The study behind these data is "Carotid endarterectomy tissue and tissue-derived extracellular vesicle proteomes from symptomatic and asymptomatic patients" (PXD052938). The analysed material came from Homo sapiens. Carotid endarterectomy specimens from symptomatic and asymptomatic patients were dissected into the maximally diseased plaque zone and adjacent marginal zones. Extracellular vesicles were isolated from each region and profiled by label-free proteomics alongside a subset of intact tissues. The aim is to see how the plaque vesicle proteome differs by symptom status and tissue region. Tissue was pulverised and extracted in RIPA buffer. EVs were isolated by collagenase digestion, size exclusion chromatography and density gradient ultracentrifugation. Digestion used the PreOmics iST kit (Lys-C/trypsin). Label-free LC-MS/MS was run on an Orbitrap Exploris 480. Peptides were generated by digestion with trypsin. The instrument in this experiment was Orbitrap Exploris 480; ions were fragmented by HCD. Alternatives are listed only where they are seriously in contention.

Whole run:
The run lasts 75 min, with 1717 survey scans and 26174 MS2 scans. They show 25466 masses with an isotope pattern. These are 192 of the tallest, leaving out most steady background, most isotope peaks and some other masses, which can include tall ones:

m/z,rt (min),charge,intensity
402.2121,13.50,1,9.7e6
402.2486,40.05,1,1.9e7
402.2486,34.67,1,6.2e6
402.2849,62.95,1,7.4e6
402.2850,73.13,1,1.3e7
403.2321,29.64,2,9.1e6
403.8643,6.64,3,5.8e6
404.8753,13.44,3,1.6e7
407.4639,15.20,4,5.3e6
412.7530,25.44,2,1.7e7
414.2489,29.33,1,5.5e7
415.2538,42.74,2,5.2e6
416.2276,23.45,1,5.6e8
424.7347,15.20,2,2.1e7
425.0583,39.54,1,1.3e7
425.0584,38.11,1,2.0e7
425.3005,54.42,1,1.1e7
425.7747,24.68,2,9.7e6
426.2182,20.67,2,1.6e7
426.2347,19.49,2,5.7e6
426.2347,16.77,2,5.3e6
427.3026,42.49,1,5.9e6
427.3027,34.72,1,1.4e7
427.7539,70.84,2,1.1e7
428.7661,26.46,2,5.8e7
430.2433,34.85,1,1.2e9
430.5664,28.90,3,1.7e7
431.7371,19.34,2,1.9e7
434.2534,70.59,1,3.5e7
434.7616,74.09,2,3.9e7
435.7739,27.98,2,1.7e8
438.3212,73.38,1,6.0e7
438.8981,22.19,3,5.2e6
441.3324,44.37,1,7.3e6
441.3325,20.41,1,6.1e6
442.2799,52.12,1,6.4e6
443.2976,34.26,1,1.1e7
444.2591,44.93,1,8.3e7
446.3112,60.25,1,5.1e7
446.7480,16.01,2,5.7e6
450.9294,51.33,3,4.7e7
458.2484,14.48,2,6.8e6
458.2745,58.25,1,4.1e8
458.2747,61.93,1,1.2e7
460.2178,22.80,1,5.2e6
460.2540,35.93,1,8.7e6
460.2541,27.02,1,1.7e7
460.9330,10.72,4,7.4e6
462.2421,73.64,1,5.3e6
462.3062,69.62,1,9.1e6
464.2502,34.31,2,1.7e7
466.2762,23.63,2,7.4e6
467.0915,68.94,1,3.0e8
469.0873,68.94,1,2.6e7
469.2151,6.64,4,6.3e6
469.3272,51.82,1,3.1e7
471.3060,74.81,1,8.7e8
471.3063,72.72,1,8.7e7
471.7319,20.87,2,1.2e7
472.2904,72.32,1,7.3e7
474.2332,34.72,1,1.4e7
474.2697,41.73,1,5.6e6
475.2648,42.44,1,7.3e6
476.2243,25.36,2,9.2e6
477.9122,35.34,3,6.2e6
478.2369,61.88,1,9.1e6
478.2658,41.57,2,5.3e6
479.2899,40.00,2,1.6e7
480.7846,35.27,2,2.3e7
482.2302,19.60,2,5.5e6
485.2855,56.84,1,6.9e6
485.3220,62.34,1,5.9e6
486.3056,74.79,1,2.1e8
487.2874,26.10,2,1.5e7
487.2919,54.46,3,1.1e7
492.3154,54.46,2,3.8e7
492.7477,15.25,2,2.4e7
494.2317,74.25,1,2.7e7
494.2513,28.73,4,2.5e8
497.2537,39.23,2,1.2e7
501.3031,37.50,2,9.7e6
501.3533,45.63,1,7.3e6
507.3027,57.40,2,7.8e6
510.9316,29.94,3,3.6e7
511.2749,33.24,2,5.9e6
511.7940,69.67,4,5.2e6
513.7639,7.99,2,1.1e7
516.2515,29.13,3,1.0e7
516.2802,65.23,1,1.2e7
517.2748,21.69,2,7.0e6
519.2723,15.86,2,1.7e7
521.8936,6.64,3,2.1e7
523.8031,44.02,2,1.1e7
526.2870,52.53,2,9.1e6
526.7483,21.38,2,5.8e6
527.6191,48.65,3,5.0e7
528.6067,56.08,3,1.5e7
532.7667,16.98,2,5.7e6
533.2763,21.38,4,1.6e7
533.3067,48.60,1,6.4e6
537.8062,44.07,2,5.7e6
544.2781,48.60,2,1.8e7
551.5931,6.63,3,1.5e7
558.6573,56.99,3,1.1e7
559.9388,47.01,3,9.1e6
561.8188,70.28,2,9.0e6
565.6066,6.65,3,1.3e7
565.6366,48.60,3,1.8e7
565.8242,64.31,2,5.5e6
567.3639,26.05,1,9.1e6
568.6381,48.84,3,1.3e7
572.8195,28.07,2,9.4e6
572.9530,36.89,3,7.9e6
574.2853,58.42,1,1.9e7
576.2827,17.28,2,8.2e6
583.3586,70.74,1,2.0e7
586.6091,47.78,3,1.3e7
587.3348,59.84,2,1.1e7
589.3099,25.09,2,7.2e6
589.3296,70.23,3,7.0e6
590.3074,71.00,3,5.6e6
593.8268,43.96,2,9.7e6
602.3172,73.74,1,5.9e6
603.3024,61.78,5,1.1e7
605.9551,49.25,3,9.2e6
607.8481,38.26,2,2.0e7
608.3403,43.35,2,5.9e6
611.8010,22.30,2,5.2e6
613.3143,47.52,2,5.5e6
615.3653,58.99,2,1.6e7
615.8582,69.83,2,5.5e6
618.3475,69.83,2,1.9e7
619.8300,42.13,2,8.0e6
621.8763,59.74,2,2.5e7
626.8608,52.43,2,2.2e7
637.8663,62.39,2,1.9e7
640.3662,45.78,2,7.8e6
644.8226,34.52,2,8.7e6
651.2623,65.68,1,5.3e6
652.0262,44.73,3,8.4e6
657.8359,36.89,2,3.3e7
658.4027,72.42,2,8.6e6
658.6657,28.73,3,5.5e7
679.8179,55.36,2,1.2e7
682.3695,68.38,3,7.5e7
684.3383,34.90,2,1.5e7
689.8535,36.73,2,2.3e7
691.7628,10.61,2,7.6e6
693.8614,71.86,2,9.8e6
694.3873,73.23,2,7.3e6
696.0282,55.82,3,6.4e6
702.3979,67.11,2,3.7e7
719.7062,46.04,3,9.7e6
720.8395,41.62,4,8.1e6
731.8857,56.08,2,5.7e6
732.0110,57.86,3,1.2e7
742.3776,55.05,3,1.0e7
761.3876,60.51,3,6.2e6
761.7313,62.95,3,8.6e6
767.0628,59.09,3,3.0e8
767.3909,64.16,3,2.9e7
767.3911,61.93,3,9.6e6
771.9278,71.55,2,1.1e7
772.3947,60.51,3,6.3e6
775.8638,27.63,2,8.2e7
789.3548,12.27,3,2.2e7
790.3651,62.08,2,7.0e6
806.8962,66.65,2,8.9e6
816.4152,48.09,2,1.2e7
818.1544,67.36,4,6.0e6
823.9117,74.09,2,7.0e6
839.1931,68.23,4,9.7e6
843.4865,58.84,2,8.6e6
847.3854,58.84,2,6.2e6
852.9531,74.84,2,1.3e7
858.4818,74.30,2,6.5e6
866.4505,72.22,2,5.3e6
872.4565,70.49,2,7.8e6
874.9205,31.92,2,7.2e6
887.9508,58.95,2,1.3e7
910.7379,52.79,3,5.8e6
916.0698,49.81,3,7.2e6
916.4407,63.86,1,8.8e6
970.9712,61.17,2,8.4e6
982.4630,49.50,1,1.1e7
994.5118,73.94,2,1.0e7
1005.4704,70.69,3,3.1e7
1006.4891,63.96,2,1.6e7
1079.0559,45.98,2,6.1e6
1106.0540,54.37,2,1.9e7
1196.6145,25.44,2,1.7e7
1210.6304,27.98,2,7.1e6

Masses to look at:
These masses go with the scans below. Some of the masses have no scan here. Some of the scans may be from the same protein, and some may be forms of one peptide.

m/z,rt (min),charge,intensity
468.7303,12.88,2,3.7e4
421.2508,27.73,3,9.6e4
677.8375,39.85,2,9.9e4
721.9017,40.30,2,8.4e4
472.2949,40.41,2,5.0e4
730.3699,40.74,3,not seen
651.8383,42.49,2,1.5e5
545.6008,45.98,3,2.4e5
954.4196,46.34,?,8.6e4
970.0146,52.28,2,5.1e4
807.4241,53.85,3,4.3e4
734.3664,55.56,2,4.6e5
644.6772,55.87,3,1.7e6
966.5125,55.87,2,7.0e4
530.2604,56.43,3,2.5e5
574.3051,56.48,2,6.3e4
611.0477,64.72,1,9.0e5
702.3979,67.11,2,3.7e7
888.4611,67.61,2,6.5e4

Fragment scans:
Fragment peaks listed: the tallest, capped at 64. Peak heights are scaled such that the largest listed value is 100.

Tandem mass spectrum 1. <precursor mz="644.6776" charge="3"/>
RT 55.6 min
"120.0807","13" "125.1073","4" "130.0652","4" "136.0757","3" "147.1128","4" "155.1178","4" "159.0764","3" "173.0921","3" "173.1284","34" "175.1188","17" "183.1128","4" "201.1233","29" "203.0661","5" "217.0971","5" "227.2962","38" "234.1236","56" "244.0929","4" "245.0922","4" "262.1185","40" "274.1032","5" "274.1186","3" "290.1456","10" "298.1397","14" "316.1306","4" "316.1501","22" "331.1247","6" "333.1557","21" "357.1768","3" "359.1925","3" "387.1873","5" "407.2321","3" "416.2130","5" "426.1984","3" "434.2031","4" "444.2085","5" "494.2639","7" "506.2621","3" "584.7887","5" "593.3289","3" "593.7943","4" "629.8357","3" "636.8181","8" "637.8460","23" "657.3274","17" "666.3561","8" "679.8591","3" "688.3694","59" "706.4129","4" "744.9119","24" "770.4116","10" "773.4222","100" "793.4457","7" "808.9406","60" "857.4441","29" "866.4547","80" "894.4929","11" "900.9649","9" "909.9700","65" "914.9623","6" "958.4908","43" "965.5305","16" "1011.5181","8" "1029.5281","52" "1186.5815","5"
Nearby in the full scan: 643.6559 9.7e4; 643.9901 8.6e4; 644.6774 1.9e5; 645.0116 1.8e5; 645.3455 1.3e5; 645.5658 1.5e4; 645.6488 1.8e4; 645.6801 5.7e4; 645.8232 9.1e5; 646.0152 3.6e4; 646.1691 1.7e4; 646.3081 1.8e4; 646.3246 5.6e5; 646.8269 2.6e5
Best match: LSDAGITPLFLTRQEDR
Reliability: confident, 99%
Annotated peaks:
m/z 175.1188: y1
m/z 290.1456: y2
m/z 637.8460: y10^2
m/z 688.3694: y11^2
m/z 744.9119: y12^2
m/z 773.4222: y13^2
m/z 808.9406: y14^2
m/z 866.4547: y15^2
m/z 909.9700: y16^2
m/z 201.1233: b2
m/z 316.1501: b3
m/z 387.1873: b4
m/z 444.2085: b5
m/z 679.8591: y11-NH3^2
m/z 857.4441: y15-H2O^2
m/z 900.9649: y16-H2O^2
m/z 183.1128: b2-H2O
m/z 298.1397: b3-H2O
m/z 426.1984: b5-H2O
m/z 173.1284: a2
m/z 359.1925: a4
m/z 416.2130: a5
m/z 203.0661: internal SD
m/z 244.0929: internal DAG
m/z 274.1032: internal SDA
m/z 331.1247: internal SDAG
m/z 357.1768: internal DAGI
m/z 120.0807: imm. F

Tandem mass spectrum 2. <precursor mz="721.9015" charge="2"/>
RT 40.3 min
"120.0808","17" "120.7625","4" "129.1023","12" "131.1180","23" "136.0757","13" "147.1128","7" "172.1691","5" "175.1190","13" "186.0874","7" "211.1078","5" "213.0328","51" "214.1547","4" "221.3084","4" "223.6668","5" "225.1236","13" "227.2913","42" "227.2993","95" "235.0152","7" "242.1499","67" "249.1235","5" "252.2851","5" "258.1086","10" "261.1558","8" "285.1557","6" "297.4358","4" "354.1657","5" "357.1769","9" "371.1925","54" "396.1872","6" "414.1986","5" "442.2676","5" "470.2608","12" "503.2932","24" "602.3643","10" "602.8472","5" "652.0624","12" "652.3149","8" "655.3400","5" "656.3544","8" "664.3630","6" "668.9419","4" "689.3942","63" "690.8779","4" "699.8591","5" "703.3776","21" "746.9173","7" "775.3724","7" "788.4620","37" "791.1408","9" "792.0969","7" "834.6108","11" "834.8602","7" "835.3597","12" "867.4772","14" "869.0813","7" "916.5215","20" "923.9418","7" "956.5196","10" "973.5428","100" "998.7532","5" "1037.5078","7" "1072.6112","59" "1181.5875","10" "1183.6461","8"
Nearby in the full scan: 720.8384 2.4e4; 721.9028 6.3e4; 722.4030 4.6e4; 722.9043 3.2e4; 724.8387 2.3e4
Best match: LQEVGQVSVSLQR
Reliability: confident, 99%
Annotated peaks:
m/z 175.1190: y1
m/z 503.2932: y4
m/z 602.3643: y5
m/z 689.3942: y6
m/z 788.4620: y7
m/z 916.5215: y8
m/z 973.5428: y9
m/z 1072.6112: y10
m/z 242.1499: b2
m/z 371.1925: b3
m/z 470.2608: b4
m/z 655.3400: b6
m/z 956.5196: y9-NH3
m/z 1183.6461: y11-H2O
m/z 656.3544: y12-H2O^2
m/z 225.1236: b2-NH3
m/z 354.1657: b3-NH3
m/z 214.1547: a2
m/z 442.2676: a4
m/z 186.0874: internal GQ
m/z 258.1086: internal QE
m/z 285.1557: internal VGQ
m/z 357.1769: internal QEV
m/z 414.1986: internal QEVG

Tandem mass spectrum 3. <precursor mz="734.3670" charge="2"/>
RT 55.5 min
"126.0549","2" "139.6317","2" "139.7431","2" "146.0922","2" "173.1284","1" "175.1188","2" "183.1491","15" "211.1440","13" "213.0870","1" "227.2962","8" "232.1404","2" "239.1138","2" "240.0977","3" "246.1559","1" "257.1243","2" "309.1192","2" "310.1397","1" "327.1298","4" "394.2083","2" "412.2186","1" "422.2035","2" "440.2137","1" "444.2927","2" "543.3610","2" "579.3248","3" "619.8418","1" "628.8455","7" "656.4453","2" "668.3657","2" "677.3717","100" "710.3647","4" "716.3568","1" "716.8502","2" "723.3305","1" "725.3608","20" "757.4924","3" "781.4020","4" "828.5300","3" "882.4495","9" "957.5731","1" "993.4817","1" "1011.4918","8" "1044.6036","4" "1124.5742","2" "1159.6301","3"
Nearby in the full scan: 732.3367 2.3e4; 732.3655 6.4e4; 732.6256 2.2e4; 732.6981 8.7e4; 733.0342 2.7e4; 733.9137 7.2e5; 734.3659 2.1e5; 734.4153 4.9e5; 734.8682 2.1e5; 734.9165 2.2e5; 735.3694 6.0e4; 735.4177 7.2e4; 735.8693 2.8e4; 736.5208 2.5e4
Best match: QQSLETAMSFVAR
Reliability: confident, 99%
Annotated peaks:
m/z 175.1188: y1
m/z 246.1559: y2
m/z 579.3248: y5
m/z 710.3647: y6
m/z 781.4020: y7
m/z 882.4495: y8
m/z 1011.4918: y9
m/z 1124.5742: y10
m/z 257.1243: b2
m/z 993.4817: y9-H2O
m/z 239.1138: b2-H2O
m/z 240.0977: b2-NH3
m/z 327.1298: b3-NH3
m/z 440.2137: b4-NH3
m/z 725.3608: precursor-H2O^2
Probable co-eluting peptide: IPPDSEATLVLVGR, 2+, precursor 733.91. Ions: b2 211.1440, y2 232.1404, y4 444.2927, y5 543.3610, y6 656.4453, y7 757.4924, y8 828.5300, y9 957.5731, y10 1044.6036, y11 1159.6301

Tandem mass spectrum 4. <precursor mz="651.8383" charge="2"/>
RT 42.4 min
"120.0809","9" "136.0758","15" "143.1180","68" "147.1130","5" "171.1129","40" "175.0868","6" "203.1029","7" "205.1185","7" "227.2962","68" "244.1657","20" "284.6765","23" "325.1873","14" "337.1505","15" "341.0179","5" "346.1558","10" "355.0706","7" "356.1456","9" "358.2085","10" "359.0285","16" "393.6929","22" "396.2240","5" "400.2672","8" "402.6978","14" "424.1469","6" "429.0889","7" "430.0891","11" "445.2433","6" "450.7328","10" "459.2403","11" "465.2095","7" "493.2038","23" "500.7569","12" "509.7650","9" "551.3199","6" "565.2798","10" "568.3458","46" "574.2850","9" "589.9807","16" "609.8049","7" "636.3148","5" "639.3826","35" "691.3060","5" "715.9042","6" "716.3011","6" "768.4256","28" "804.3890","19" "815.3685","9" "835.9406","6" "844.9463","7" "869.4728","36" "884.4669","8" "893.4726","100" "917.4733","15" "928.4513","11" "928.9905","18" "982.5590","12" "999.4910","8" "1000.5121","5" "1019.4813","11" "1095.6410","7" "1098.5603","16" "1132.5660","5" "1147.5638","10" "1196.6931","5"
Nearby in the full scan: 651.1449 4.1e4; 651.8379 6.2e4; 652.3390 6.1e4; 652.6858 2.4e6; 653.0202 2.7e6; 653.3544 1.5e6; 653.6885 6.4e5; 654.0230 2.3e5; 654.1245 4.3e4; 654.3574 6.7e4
Best match: GILGYTEHQVVS
Reliability: tentative, 50%
Annotated peaks:
m/z 205.1185: y2
m/z 1019.4813: y9
m/z 1132.5660: y10
m/z 171.1129: b2
m/z 999.4910: b9
m/z 1098.5603: b10
m/z 143.1180: a2
m/z 136.0758: imm. Y

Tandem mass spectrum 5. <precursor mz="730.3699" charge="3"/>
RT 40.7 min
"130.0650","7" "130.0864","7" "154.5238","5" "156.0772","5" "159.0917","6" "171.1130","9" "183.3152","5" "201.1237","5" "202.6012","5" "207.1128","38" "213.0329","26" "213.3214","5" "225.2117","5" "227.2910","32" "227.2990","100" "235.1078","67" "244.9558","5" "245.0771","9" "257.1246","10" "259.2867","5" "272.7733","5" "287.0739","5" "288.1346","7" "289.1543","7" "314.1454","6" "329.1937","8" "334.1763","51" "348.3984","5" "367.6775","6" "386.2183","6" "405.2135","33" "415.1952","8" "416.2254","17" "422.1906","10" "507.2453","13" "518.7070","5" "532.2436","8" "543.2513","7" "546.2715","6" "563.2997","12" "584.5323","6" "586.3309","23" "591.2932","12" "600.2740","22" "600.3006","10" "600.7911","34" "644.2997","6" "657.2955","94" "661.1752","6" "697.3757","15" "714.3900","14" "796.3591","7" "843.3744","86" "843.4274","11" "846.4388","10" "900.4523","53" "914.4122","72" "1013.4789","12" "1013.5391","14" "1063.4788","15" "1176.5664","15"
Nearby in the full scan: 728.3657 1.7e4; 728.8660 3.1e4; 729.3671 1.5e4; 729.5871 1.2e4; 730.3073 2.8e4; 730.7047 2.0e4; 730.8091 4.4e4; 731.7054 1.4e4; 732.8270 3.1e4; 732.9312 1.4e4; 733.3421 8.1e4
Best match: GAQGP[Oxidation]AGP[Oxidation]AGPP[Oxidation]GLIGEQGISGPR
Reliability: leaning, 70%
Annotated peaks:
m/z 329.1937: y3
m/z 416.2254: y4
m/z 586.3309: y6
m/z 714.3900: y7
m/z 843.4274: y8
m/z 900.4523: y9
m/z 1013.5391: y10
m/z 697.3757: y14^2
m/z 846.4388: y18^2
m/z 257.1246: b3
m/z 314.1454: b4
m/z 796.3591: b10
m/z 1063.4788: b13
m/z 1176.5664: b14

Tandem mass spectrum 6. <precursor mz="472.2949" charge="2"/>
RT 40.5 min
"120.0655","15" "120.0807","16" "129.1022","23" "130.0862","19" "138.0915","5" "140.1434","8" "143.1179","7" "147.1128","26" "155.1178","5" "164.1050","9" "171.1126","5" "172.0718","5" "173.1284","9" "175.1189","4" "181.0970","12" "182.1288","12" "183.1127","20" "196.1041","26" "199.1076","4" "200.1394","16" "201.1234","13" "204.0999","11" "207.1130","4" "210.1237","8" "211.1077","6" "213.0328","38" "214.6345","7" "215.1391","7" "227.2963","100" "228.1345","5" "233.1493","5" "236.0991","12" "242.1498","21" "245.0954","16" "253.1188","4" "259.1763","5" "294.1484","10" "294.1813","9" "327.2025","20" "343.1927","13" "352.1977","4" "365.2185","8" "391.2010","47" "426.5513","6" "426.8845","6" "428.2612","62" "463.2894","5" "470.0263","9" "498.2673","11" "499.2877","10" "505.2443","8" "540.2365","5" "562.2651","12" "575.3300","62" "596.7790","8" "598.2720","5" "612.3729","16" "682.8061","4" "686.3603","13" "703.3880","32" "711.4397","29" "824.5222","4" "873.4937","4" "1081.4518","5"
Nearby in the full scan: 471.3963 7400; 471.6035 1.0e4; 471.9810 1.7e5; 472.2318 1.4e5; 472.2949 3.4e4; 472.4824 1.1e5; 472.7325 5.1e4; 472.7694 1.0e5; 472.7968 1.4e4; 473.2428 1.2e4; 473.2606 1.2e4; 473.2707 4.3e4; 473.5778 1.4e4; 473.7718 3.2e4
Best match: KGDVVIVLT
Reliability: leaning, 70%
Annotated peaks:
m/z 120.0655: y1
m/z 233.1493: y2
m/z 499.2877: b5
m/z 612.3729: b6
m/z 711.4397: b7
m/z 824.5222: b8
m/z 215.1391: y2-H2O
m/z 463.2894: precursor-H2O^2

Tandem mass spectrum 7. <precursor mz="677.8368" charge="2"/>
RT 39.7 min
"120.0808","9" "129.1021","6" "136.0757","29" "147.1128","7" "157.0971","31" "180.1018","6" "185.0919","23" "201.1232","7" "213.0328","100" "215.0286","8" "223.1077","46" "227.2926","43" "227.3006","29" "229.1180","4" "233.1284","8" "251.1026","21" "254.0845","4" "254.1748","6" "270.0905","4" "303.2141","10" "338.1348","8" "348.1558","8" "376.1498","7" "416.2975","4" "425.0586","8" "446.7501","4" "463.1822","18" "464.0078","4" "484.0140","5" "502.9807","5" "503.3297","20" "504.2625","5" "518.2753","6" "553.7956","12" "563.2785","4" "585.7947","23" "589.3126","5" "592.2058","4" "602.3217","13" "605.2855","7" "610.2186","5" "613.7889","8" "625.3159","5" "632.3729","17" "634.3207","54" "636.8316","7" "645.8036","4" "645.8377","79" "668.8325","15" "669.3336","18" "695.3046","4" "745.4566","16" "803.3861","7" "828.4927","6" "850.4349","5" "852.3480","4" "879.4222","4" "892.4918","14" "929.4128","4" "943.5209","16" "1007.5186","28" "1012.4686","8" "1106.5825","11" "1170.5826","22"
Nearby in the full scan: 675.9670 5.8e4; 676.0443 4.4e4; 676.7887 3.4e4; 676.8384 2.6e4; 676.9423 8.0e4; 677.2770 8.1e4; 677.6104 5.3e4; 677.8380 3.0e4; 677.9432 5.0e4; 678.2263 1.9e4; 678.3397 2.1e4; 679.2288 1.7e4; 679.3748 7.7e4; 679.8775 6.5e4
Best match: SPYDM[Oxidation]LESIRK
Reliability: confident, 99%
Annotated peaks:
m/z 147.1128: y1
m/z 303.2141: y2
m/z 416.2975: y3
m/z 503.3297: y4
m/z 632.3729: y5
m/z 745.4566: y6
m/z 892.4918: y7
m/z 446.7501: y7^2
m/z 1007.5186: y8
m/z 504.2625: y8^2
m/z 1170.5826: y9
m/z 585.7947: y9^2
m/z 634.3207: y10^2
m/z 185.0919: b2
m/z 348.1558: b3
m/z 463.1822: b4
m/z 610.2186: b5
m/z 852.3480: b7
m/z 129.1021: y1-H2O
m/z 828.4927: y7-CH4SO
m/z 943.5209: y8-CH4SO
m/z 1106.5825: y9-CH4SO
m/z 553.7956: y9-CH4SO^2
m/z 602.3217: y10-CH4SO^2
m/z 625.3159: y10-H2O^2
m/z 592.2058: b5-H2O
m/z 157.0971: a2
m/z 645.8377: precursor-CH4SO^2
m/z 668.8325: precursor-H2O^2
m/z 201.1232: internal SI
m/z 376.1498: internal PYD
m/z 136.0757: imm. Y
m/z 669.3336: precursor-H2O^2+i

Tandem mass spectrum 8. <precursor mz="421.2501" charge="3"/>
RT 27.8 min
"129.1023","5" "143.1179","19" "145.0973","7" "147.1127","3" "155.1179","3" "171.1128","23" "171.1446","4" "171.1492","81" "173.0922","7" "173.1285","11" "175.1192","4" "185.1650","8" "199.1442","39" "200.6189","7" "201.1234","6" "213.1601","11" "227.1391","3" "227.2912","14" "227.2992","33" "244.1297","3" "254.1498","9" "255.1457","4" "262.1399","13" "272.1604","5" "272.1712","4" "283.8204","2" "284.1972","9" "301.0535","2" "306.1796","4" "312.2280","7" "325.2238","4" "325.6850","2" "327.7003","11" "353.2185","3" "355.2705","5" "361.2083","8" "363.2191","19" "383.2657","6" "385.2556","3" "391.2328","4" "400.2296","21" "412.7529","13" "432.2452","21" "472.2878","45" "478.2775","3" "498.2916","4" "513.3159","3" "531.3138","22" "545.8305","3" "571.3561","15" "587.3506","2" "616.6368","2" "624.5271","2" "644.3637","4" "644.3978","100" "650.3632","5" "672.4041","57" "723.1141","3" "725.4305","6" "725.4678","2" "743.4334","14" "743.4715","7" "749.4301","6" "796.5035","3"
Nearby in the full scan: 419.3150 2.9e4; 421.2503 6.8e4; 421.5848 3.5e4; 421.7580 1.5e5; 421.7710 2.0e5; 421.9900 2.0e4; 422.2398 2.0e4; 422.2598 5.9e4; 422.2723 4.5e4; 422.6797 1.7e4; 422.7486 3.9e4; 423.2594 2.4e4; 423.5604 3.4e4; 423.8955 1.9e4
Best match: TAVGHALVLPAGR
Reliability: leaning, 80%
Annotated peaks:
m/z 175.1192: y1
m/z 400.2296: y4
m/z 200.6189: y4^2
m/z 513.3159: y5
m/z 725.4678: y7
m/z 796.5035: y8
m/z 173.0922: b2
m/z 272.1604: b3
m/z 650.3632: b7
m/z 325.6850: b7^2
m/z 749.4301: b8
m/z 254.1498: b3-H2O
m/z 145.0973: a2

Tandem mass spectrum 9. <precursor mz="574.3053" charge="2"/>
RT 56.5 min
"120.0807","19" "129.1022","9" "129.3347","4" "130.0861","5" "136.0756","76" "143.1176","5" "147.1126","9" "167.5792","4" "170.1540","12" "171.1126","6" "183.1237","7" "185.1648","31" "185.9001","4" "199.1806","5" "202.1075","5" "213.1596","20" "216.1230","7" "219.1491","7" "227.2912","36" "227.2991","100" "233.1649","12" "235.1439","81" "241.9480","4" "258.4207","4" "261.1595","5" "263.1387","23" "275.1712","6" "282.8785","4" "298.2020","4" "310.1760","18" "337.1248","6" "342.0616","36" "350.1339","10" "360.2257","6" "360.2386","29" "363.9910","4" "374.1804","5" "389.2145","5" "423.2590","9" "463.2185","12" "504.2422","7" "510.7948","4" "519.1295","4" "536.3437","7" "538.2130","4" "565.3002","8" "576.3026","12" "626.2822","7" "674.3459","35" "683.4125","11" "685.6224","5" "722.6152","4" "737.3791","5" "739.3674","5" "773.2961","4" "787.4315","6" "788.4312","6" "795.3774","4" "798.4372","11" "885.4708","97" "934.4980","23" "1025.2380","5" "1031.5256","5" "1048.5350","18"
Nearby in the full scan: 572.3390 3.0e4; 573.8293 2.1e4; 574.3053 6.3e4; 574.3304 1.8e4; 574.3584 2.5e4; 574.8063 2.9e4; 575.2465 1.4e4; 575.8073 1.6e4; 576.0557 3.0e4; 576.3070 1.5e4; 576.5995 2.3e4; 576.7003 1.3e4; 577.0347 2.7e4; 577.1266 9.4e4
Best match: VYSDFLLYK
Reliability: confident, 99%
Annotated peaks:
m/z 147.1126: y1
m/z 310.1760: y2
m/z 423.2590: y3
m/z 536.3437: y4
m/z 683.4125: y5
m/z 798.4372: y6
m/z 885.4708: y7
m/z 1048.5350: y8
m/z 263.1387: b2
m/z 129.1022: y1-H2O
m/z 130.0861: y1-NH3
m/z 235.1439: a2
m/z 565.3002: precursor-H2O^2
m/z 233.1649: internal FL-CO
m/z 261.1595: internal FL
m/z 350.1339: internal SDF
m/z 463.2185: internal SDFL
m/z 120.0807: imm. F
m/z 136.0756: imm. Y

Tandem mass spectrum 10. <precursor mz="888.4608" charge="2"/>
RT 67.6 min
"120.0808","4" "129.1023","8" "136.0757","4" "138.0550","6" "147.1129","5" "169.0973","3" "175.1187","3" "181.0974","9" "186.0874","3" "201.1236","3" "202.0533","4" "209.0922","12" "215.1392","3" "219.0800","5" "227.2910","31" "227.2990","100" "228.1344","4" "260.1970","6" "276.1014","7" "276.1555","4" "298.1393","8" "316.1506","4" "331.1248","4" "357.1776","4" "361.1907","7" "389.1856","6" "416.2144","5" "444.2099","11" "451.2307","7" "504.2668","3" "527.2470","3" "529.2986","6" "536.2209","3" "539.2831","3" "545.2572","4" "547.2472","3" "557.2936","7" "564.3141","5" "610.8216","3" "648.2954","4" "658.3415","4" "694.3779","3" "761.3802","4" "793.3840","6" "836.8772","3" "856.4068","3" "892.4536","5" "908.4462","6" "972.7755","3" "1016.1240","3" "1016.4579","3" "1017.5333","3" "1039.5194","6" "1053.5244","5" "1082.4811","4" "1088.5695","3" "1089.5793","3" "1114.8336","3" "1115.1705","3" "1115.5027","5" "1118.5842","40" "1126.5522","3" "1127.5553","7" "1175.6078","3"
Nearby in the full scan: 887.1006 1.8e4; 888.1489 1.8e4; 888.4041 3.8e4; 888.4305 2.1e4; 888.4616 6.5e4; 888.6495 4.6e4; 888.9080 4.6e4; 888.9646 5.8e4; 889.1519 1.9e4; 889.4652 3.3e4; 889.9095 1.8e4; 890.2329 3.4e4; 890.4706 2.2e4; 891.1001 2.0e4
Relative to scan 1, this peptide measures about 156.10 Da lighter. Recurring here: scan 1's b2, b3 and b5.
Best match: LSDAGITPLFLTRQED
Reliability: confident, 99%
Annotated peaks:
m/z 547.2472: y4
m/z 648.2954: y5
m/z 761.3802: y6
m/z 908.4462: y7
m/z 1118.5842: y9
m/z 201.1236: b2
m/z 316.1506: b3
m/z 444.2099: b5
m/z 557.2936: b6
m/z 658.3415: b7
m/z 298.1393: b3-H2O
m/z 539.2831: b6-H2O
m/z 416.2144: a5
m/z 529.2986: a6
m/z 331.1248: internal SDAG
m/z 357.1776: internal DAGI
m/z 120.0808: imm. F

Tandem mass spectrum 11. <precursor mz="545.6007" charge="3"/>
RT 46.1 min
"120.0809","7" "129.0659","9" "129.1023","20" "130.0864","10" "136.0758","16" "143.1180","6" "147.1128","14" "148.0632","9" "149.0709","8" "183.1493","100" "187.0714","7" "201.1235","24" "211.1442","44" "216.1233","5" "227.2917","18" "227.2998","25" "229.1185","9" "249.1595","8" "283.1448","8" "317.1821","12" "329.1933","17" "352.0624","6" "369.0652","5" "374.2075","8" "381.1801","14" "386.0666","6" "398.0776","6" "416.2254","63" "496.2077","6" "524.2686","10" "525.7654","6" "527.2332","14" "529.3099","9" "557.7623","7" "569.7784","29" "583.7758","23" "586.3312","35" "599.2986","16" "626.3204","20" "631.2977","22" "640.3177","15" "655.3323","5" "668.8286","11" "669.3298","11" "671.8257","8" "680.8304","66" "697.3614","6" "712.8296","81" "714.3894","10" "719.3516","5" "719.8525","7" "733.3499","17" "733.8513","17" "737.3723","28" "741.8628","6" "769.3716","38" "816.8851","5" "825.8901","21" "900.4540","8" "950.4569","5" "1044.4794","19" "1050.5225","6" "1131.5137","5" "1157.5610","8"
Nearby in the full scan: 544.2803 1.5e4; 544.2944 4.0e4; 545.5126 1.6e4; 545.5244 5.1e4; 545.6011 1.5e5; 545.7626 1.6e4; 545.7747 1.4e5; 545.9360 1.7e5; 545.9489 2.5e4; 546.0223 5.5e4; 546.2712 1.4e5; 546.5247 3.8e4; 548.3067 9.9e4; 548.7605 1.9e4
Best match: PLYFADRLYDSM[Oxidation]K
Reliability: confident, 99%
Annotated peaks:
m/z 147.1128: y1
m/z 381.1801: y3
m/z 496.2077: y4
m/z 557.7623: y9^2
m/z 631.2977: y10^2
m/z 712.8296: y11^2
m/z 769.3716: y12^2
m/z 211.1442: b2
m/z 374.2075: b3
m/z 129.1023: y1-H2O
m/z 130.0864: y1-NH3
m/z 317.1821: y3-CH4SO
m/z 1050.5225: y9-CH4SO
m/z 525.7654: y9-CH4SO^2
m/z 599.2986: y10-CH4SO^2
m/z 680.8304: y11-CH4SO^2
m/z 737.3723: y12-CH4SO^2
m/z 183.1493: a2
m/z 524.2686: precursor-CH4SO^3
m/z 120.0809: imm. F
m/z 136.0758: imm. Y

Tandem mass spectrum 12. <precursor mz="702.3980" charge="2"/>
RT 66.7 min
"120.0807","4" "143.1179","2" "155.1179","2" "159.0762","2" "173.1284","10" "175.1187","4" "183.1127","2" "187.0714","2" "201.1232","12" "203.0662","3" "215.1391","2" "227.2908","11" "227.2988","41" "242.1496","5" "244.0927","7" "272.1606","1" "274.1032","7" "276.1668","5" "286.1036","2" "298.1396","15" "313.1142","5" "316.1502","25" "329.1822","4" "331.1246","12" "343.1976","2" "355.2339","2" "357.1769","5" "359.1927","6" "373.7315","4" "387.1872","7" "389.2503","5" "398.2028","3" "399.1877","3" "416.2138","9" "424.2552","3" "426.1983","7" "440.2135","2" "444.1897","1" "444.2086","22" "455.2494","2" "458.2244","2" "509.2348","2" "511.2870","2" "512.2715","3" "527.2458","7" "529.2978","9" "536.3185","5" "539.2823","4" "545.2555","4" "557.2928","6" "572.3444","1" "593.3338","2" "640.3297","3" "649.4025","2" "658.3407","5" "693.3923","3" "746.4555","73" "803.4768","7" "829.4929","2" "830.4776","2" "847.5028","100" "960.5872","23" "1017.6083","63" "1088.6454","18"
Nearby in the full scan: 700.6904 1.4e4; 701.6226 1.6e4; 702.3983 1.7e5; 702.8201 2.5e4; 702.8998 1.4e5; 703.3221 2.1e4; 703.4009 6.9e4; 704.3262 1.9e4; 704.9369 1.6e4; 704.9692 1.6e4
Compared with scan 10, the neutral mass is about 372.13 Da lighter. Recurring here: scan 10's b2, b3, b5, b6 and b7. Moved by the same mass: scan 10's y4 to 175.1187 (y1 here), y5 to 276.1668 (y2 here), y6 to 389.2503 (y3 here), y7 to 536.3185 (y4 here), y9 to 746.4555 (y6 here).
Best match: LSDAGITPLFLTR
Reliability: confident, 99%
Annotated peaks:
m/z 175.1187: y1
m/z 276.1668: y2
m/z 389.2503: y3
m/z 536.3185: y4
m/z 649.4025: y5
m/z 746.4555: y6
m/z 373.7315: y6^2
m/z 847.5028: y7
m/z 424.2552: y7^2
m/z 960.5872: y8
m/z 1017.6083: y9
m/z 1088.6454: y10
m/z 201.1232: b2
m/z 316.1502: b3
m/z 387.1872: b4
m/z 444.2086: b5
m/z 557.2928: b6
m/z 658.3407: b7
m/z 829.4929: y7-H2O
m/z 830.4776: y7-NH3
m/z 593.3338: y11-H2O^2
m/z 183.1127: b2-H2O
m/z 298.1396: b3-H2O
m/z 426.1983: b5-H2O
m/z 539.2823: b6-H2O
m/z 640.3297: b7-H2O
m/z 173.1284: a2
m/z 359.1927: a4
m/z 416.2138: a5
m/z 529.2978: a6
m/z 693.3923: precursor-H2O^2
m/z 159.0762: internal DA-CO
m/z 187.0714: internal DA
m/z 203.0662: internal SD
m/z 215.1391: internal IT
m/z 242.1496: internal AGI
m/z 244.0927: internal DAG
m/z 272.1606: internal GIT
m/z 274.1032: internal SDA
m/z 331.1246: internal SDAG
m/z 343.1976: internal AGIT
m/z 357.1769: internal DAGI
m/z 572.3444: internal PLFLT
m/z 120.0807: imm. F

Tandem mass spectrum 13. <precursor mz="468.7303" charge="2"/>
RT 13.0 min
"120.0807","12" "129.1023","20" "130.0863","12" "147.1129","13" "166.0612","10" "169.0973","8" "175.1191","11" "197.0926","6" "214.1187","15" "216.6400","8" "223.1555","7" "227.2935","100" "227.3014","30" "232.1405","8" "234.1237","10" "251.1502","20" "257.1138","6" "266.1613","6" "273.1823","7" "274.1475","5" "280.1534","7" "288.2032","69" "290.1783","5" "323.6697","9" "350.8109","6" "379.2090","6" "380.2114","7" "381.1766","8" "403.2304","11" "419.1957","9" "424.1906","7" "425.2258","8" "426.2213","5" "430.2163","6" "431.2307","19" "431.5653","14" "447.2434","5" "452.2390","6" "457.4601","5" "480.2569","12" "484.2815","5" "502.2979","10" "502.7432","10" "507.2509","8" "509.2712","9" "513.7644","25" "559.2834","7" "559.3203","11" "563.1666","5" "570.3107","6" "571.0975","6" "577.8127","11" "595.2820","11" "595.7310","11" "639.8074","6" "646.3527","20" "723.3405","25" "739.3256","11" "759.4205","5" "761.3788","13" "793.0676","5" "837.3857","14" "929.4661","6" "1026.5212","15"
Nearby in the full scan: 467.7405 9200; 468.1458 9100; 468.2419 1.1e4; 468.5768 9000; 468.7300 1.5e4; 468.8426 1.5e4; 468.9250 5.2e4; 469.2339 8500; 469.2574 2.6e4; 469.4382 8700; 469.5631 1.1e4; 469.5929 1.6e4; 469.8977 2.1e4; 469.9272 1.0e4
Best match: VNQDTFGR
Reliability: confident, 99%
Annotated peaks:
m/z 175.1191: y1
m/z 232.1405: y2
m/z 379.2090: y3
m/z 480.2569: y4
m/z 595.2820: y5
m/z 723.3405: y6
m/z 837.3857: y7
m/z 419.1957: y7^2
m/z 214.1187: b2
m/z 197.0926: b2-NH3
m/z 120.0807: imm. F

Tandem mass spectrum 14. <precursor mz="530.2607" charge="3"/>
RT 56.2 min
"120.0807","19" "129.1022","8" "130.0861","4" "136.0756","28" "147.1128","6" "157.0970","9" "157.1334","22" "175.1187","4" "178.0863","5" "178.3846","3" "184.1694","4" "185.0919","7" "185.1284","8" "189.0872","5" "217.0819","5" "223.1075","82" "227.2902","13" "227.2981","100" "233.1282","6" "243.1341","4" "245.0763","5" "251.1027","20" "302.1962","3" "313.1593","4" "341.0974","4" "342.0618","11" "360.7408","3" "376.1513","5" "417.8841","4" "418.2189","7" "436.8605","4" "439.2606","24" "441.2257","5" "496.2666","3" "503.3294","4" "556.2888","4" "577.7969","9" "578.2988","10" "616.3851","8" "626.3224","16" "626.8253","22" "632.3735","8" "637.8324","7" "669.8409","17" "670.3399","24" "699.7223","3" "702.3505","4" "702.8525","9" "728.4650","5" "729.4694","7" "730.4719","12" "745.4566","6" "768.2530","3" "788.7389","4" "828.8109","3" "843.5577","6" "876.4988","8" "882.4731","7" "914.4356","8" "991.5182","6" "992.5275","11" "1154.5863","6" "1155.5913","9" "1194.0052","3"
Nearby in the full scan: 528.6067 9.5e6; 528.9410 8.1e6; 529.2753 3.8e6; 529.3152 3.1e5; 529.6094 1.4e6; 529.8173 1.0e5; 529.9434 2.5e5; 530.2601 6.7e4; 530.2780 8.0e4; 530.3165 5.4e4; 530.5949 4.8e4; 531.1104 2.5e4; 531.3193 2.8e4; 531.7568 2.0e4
Relative to scan 7, this peptide measures about 234.10 Da heavier. Recurring here: that scan's y1, y4, y5 and y6.
Best match: SYSPYDMLESIRK
Reliability: confident, 99%
Annotated peaks:
m/z 147.1128: y1
m/z 503.3294: y4
m/z 632.3735: y5
m/z 745.4566: y6
m/z 876.4988: y7
m/z 991.5182: y8
m/z 496.2666: y8^2
m/z 1154.5863: y9
m/z 577.7969: y9^2
m/z 626.3224: y10^2
m/z 417.8841: y10^3
m/z 669.8409: y11^2
m/z 251.1027: b2
m/z 129.1022: y1-H2O
m/z 130.0861: y1-NH3
m/z 223.1075: a2
m/z 376.1513: internal PYD
m/z 136.0756: imm. Y
m/z 578.2988: y9^2+i
m/z 626.8253: y10^2+i
m/z 670.3399: y11^2+i

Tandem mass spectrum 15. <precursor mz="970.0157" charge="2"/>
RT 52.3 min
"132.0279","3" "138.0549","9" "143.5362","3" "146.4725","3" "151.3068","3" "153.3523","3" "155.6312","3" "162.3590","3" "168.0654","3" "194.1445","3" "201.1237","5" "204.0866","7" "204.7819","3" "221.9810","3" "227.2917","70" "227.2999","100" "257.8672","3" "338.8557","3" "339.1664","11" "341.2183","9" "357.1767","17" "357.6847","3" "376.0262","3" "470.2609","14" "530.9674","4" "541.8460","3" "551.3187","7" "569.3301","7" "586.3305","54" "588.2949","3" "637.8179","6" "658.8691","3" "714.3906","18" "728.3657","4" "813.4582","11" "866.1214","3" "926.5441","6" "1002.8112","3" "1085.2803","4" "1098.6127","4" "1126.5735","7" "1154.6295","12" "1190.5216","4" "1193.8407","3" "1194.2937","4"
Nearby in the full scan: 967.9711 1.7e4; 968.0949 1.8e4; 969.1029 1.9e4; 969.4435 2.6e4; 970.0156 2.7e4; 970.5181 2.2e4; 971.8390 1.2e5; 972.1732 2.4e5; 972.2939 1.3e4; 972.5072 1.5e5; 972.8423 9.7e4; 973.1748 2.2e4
Best match: VKDQGSVVPESLKDQGPR
Reliability: tentative, 60%
Annotated peaks:
m/z 714.3906: b7
m/z 813.4582: b8
m/z 1126.5735: b11

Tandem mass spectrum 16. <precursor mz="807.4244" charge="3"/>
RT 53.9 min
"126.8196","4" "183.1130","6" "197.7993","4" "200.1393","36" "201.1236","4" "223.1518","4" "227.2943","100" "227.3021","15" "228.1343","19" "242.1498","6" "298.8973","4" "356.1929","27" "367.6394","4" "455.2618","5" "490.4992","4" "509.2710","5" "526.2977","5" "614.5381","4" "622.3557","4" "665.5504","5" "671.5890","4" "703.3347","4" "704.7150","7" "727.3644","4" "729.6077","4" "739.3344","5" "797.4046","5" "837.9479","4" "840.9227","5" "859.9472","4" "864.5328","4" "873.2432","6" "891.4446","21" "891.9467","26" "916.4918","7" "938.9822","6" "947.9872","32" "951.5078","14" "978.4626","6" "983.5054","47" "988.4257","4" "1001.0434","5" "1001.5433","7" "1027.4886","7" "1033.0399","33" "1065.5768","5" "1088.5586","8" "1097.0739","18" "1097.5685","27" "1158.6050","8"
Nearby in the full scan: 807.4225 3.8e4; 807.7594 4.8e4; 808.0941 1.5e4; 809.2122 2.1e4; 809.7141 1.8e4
Best match: NLQVALTS[Dehydrated]KQQSLETAM[Oxidation]SFVAR
Reliability: doubtful, 20%
Not ruled out: NLQVALTSKQQS[Dehydrated]LETAM[Oxidation]SFVAR [doubtful, 15%]
The fragments leave the site open.
Annotated peaks for the leading candidate:
m/z 797.4046: y7
m/z 1027.4886: y9
m/z 840.9227: y15^2
m/z 891.4446: y16^2
m/z 947.9872: y17^2
m/z 983.5054: y18^2
m/z 1033.0399: y19^2
m/z 1097.0739: y20^2
m/z 228.1343: b2
m/z 356.1929: b3
m/z 455.2618: b4
m/z 526.2977: b5
m/z 938.9822: y17-H2O^2
m/z 951.5078: y18-CH4SO^2
m/z 1001.0434: y19-CH4SO^2
m/z 1088.5586: y20-NH3^2
m/z 509.2710: b5-NH3
m/z 622.3557: b6-NH3
m/z 200.1393: a2
m/z 183.1130: internal SL-H2O
m/z 201.1236: internal SL
m/z 242.1498: internal LQ
m/z 891.9467: y16^2+i
m/z 1001.5433: y19-CH4SO^2+i
m/z 1097.5685: y20^2+i

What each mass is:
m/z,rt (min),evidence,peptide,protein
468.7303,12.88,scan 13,VNQDTFGR,COL6A3
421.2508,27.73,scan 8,TAVGHALVLPAGR (uncertain),"COL6A3, if the peptide is right"
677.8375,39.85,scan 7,SPYDM[Oxidation]LESIRK,ANXA2 (or a close relative)
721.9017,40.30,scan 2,LQEVGQVSVSLQR,ITGAV
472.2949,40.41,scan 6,KGDVVIVLT (uncertain),"PKM, if the peptide is right"
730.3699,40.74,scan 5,GAQGP[Oxidation]AGP[Oxidation]AGPP[Oxidation]GLIGEQGISGPR (uncertain),"COL6A3, if the peptide is right"
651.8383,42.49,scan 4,GILGYTEHQVVS (uncertain),"GAPDH, if the peptide is right"
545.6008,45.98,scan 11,PLYFADRLYDSM[Oxidation]K,ANXA2
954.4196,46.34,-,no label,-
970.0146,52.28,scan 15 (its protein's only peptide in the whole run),VKDQGSVVPESLKDQGPR (uncertain),"MAP6, if the peptide is right (rests on one peptide)"
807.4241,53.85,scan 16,NLQVALTS[Dehydrated]KQQSLETAM[Oxidation]SFVAR (only a guess),"COL6A3, if the peptide is right"
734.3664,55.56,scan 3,QQSLETAMSFVAR,COL6A3
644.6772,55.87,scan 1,LSDAGITPLFLTRQEDR,COL6A3
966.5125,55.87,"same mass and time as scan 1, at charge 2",LSDAGITPLFLTRQEDR,COL6A3
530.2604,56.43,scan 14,SYSPYDMLESIRK,ANXA2 (or a close relative)
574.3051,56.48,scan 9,VYSDFLLYK,CTSB
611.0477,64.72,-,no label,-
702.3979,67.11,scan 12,LSDAGITPLFLTR,COL6A3
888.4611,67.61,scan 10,LSDAGITPLFLTRQED,COL6A3

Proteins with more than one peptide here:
- Scans 1, 3, 10, 12 and 13: 5 peptides of Collagen alpha-3(VI) chain (COL6A3, P12111). These scans cover residues 2413-2420, 2484-2496 and 2533-2549 of its 3177 residues. Scans 5, 8 and 16 may belong here too.
- Scans 7, 11 and 14: 3 peptides of Annexin A2 (ANXA2, P07355). These scans cover residues 234-246 and 267-279 of its 339 residues. 2 of the peptides could also come from a close relative.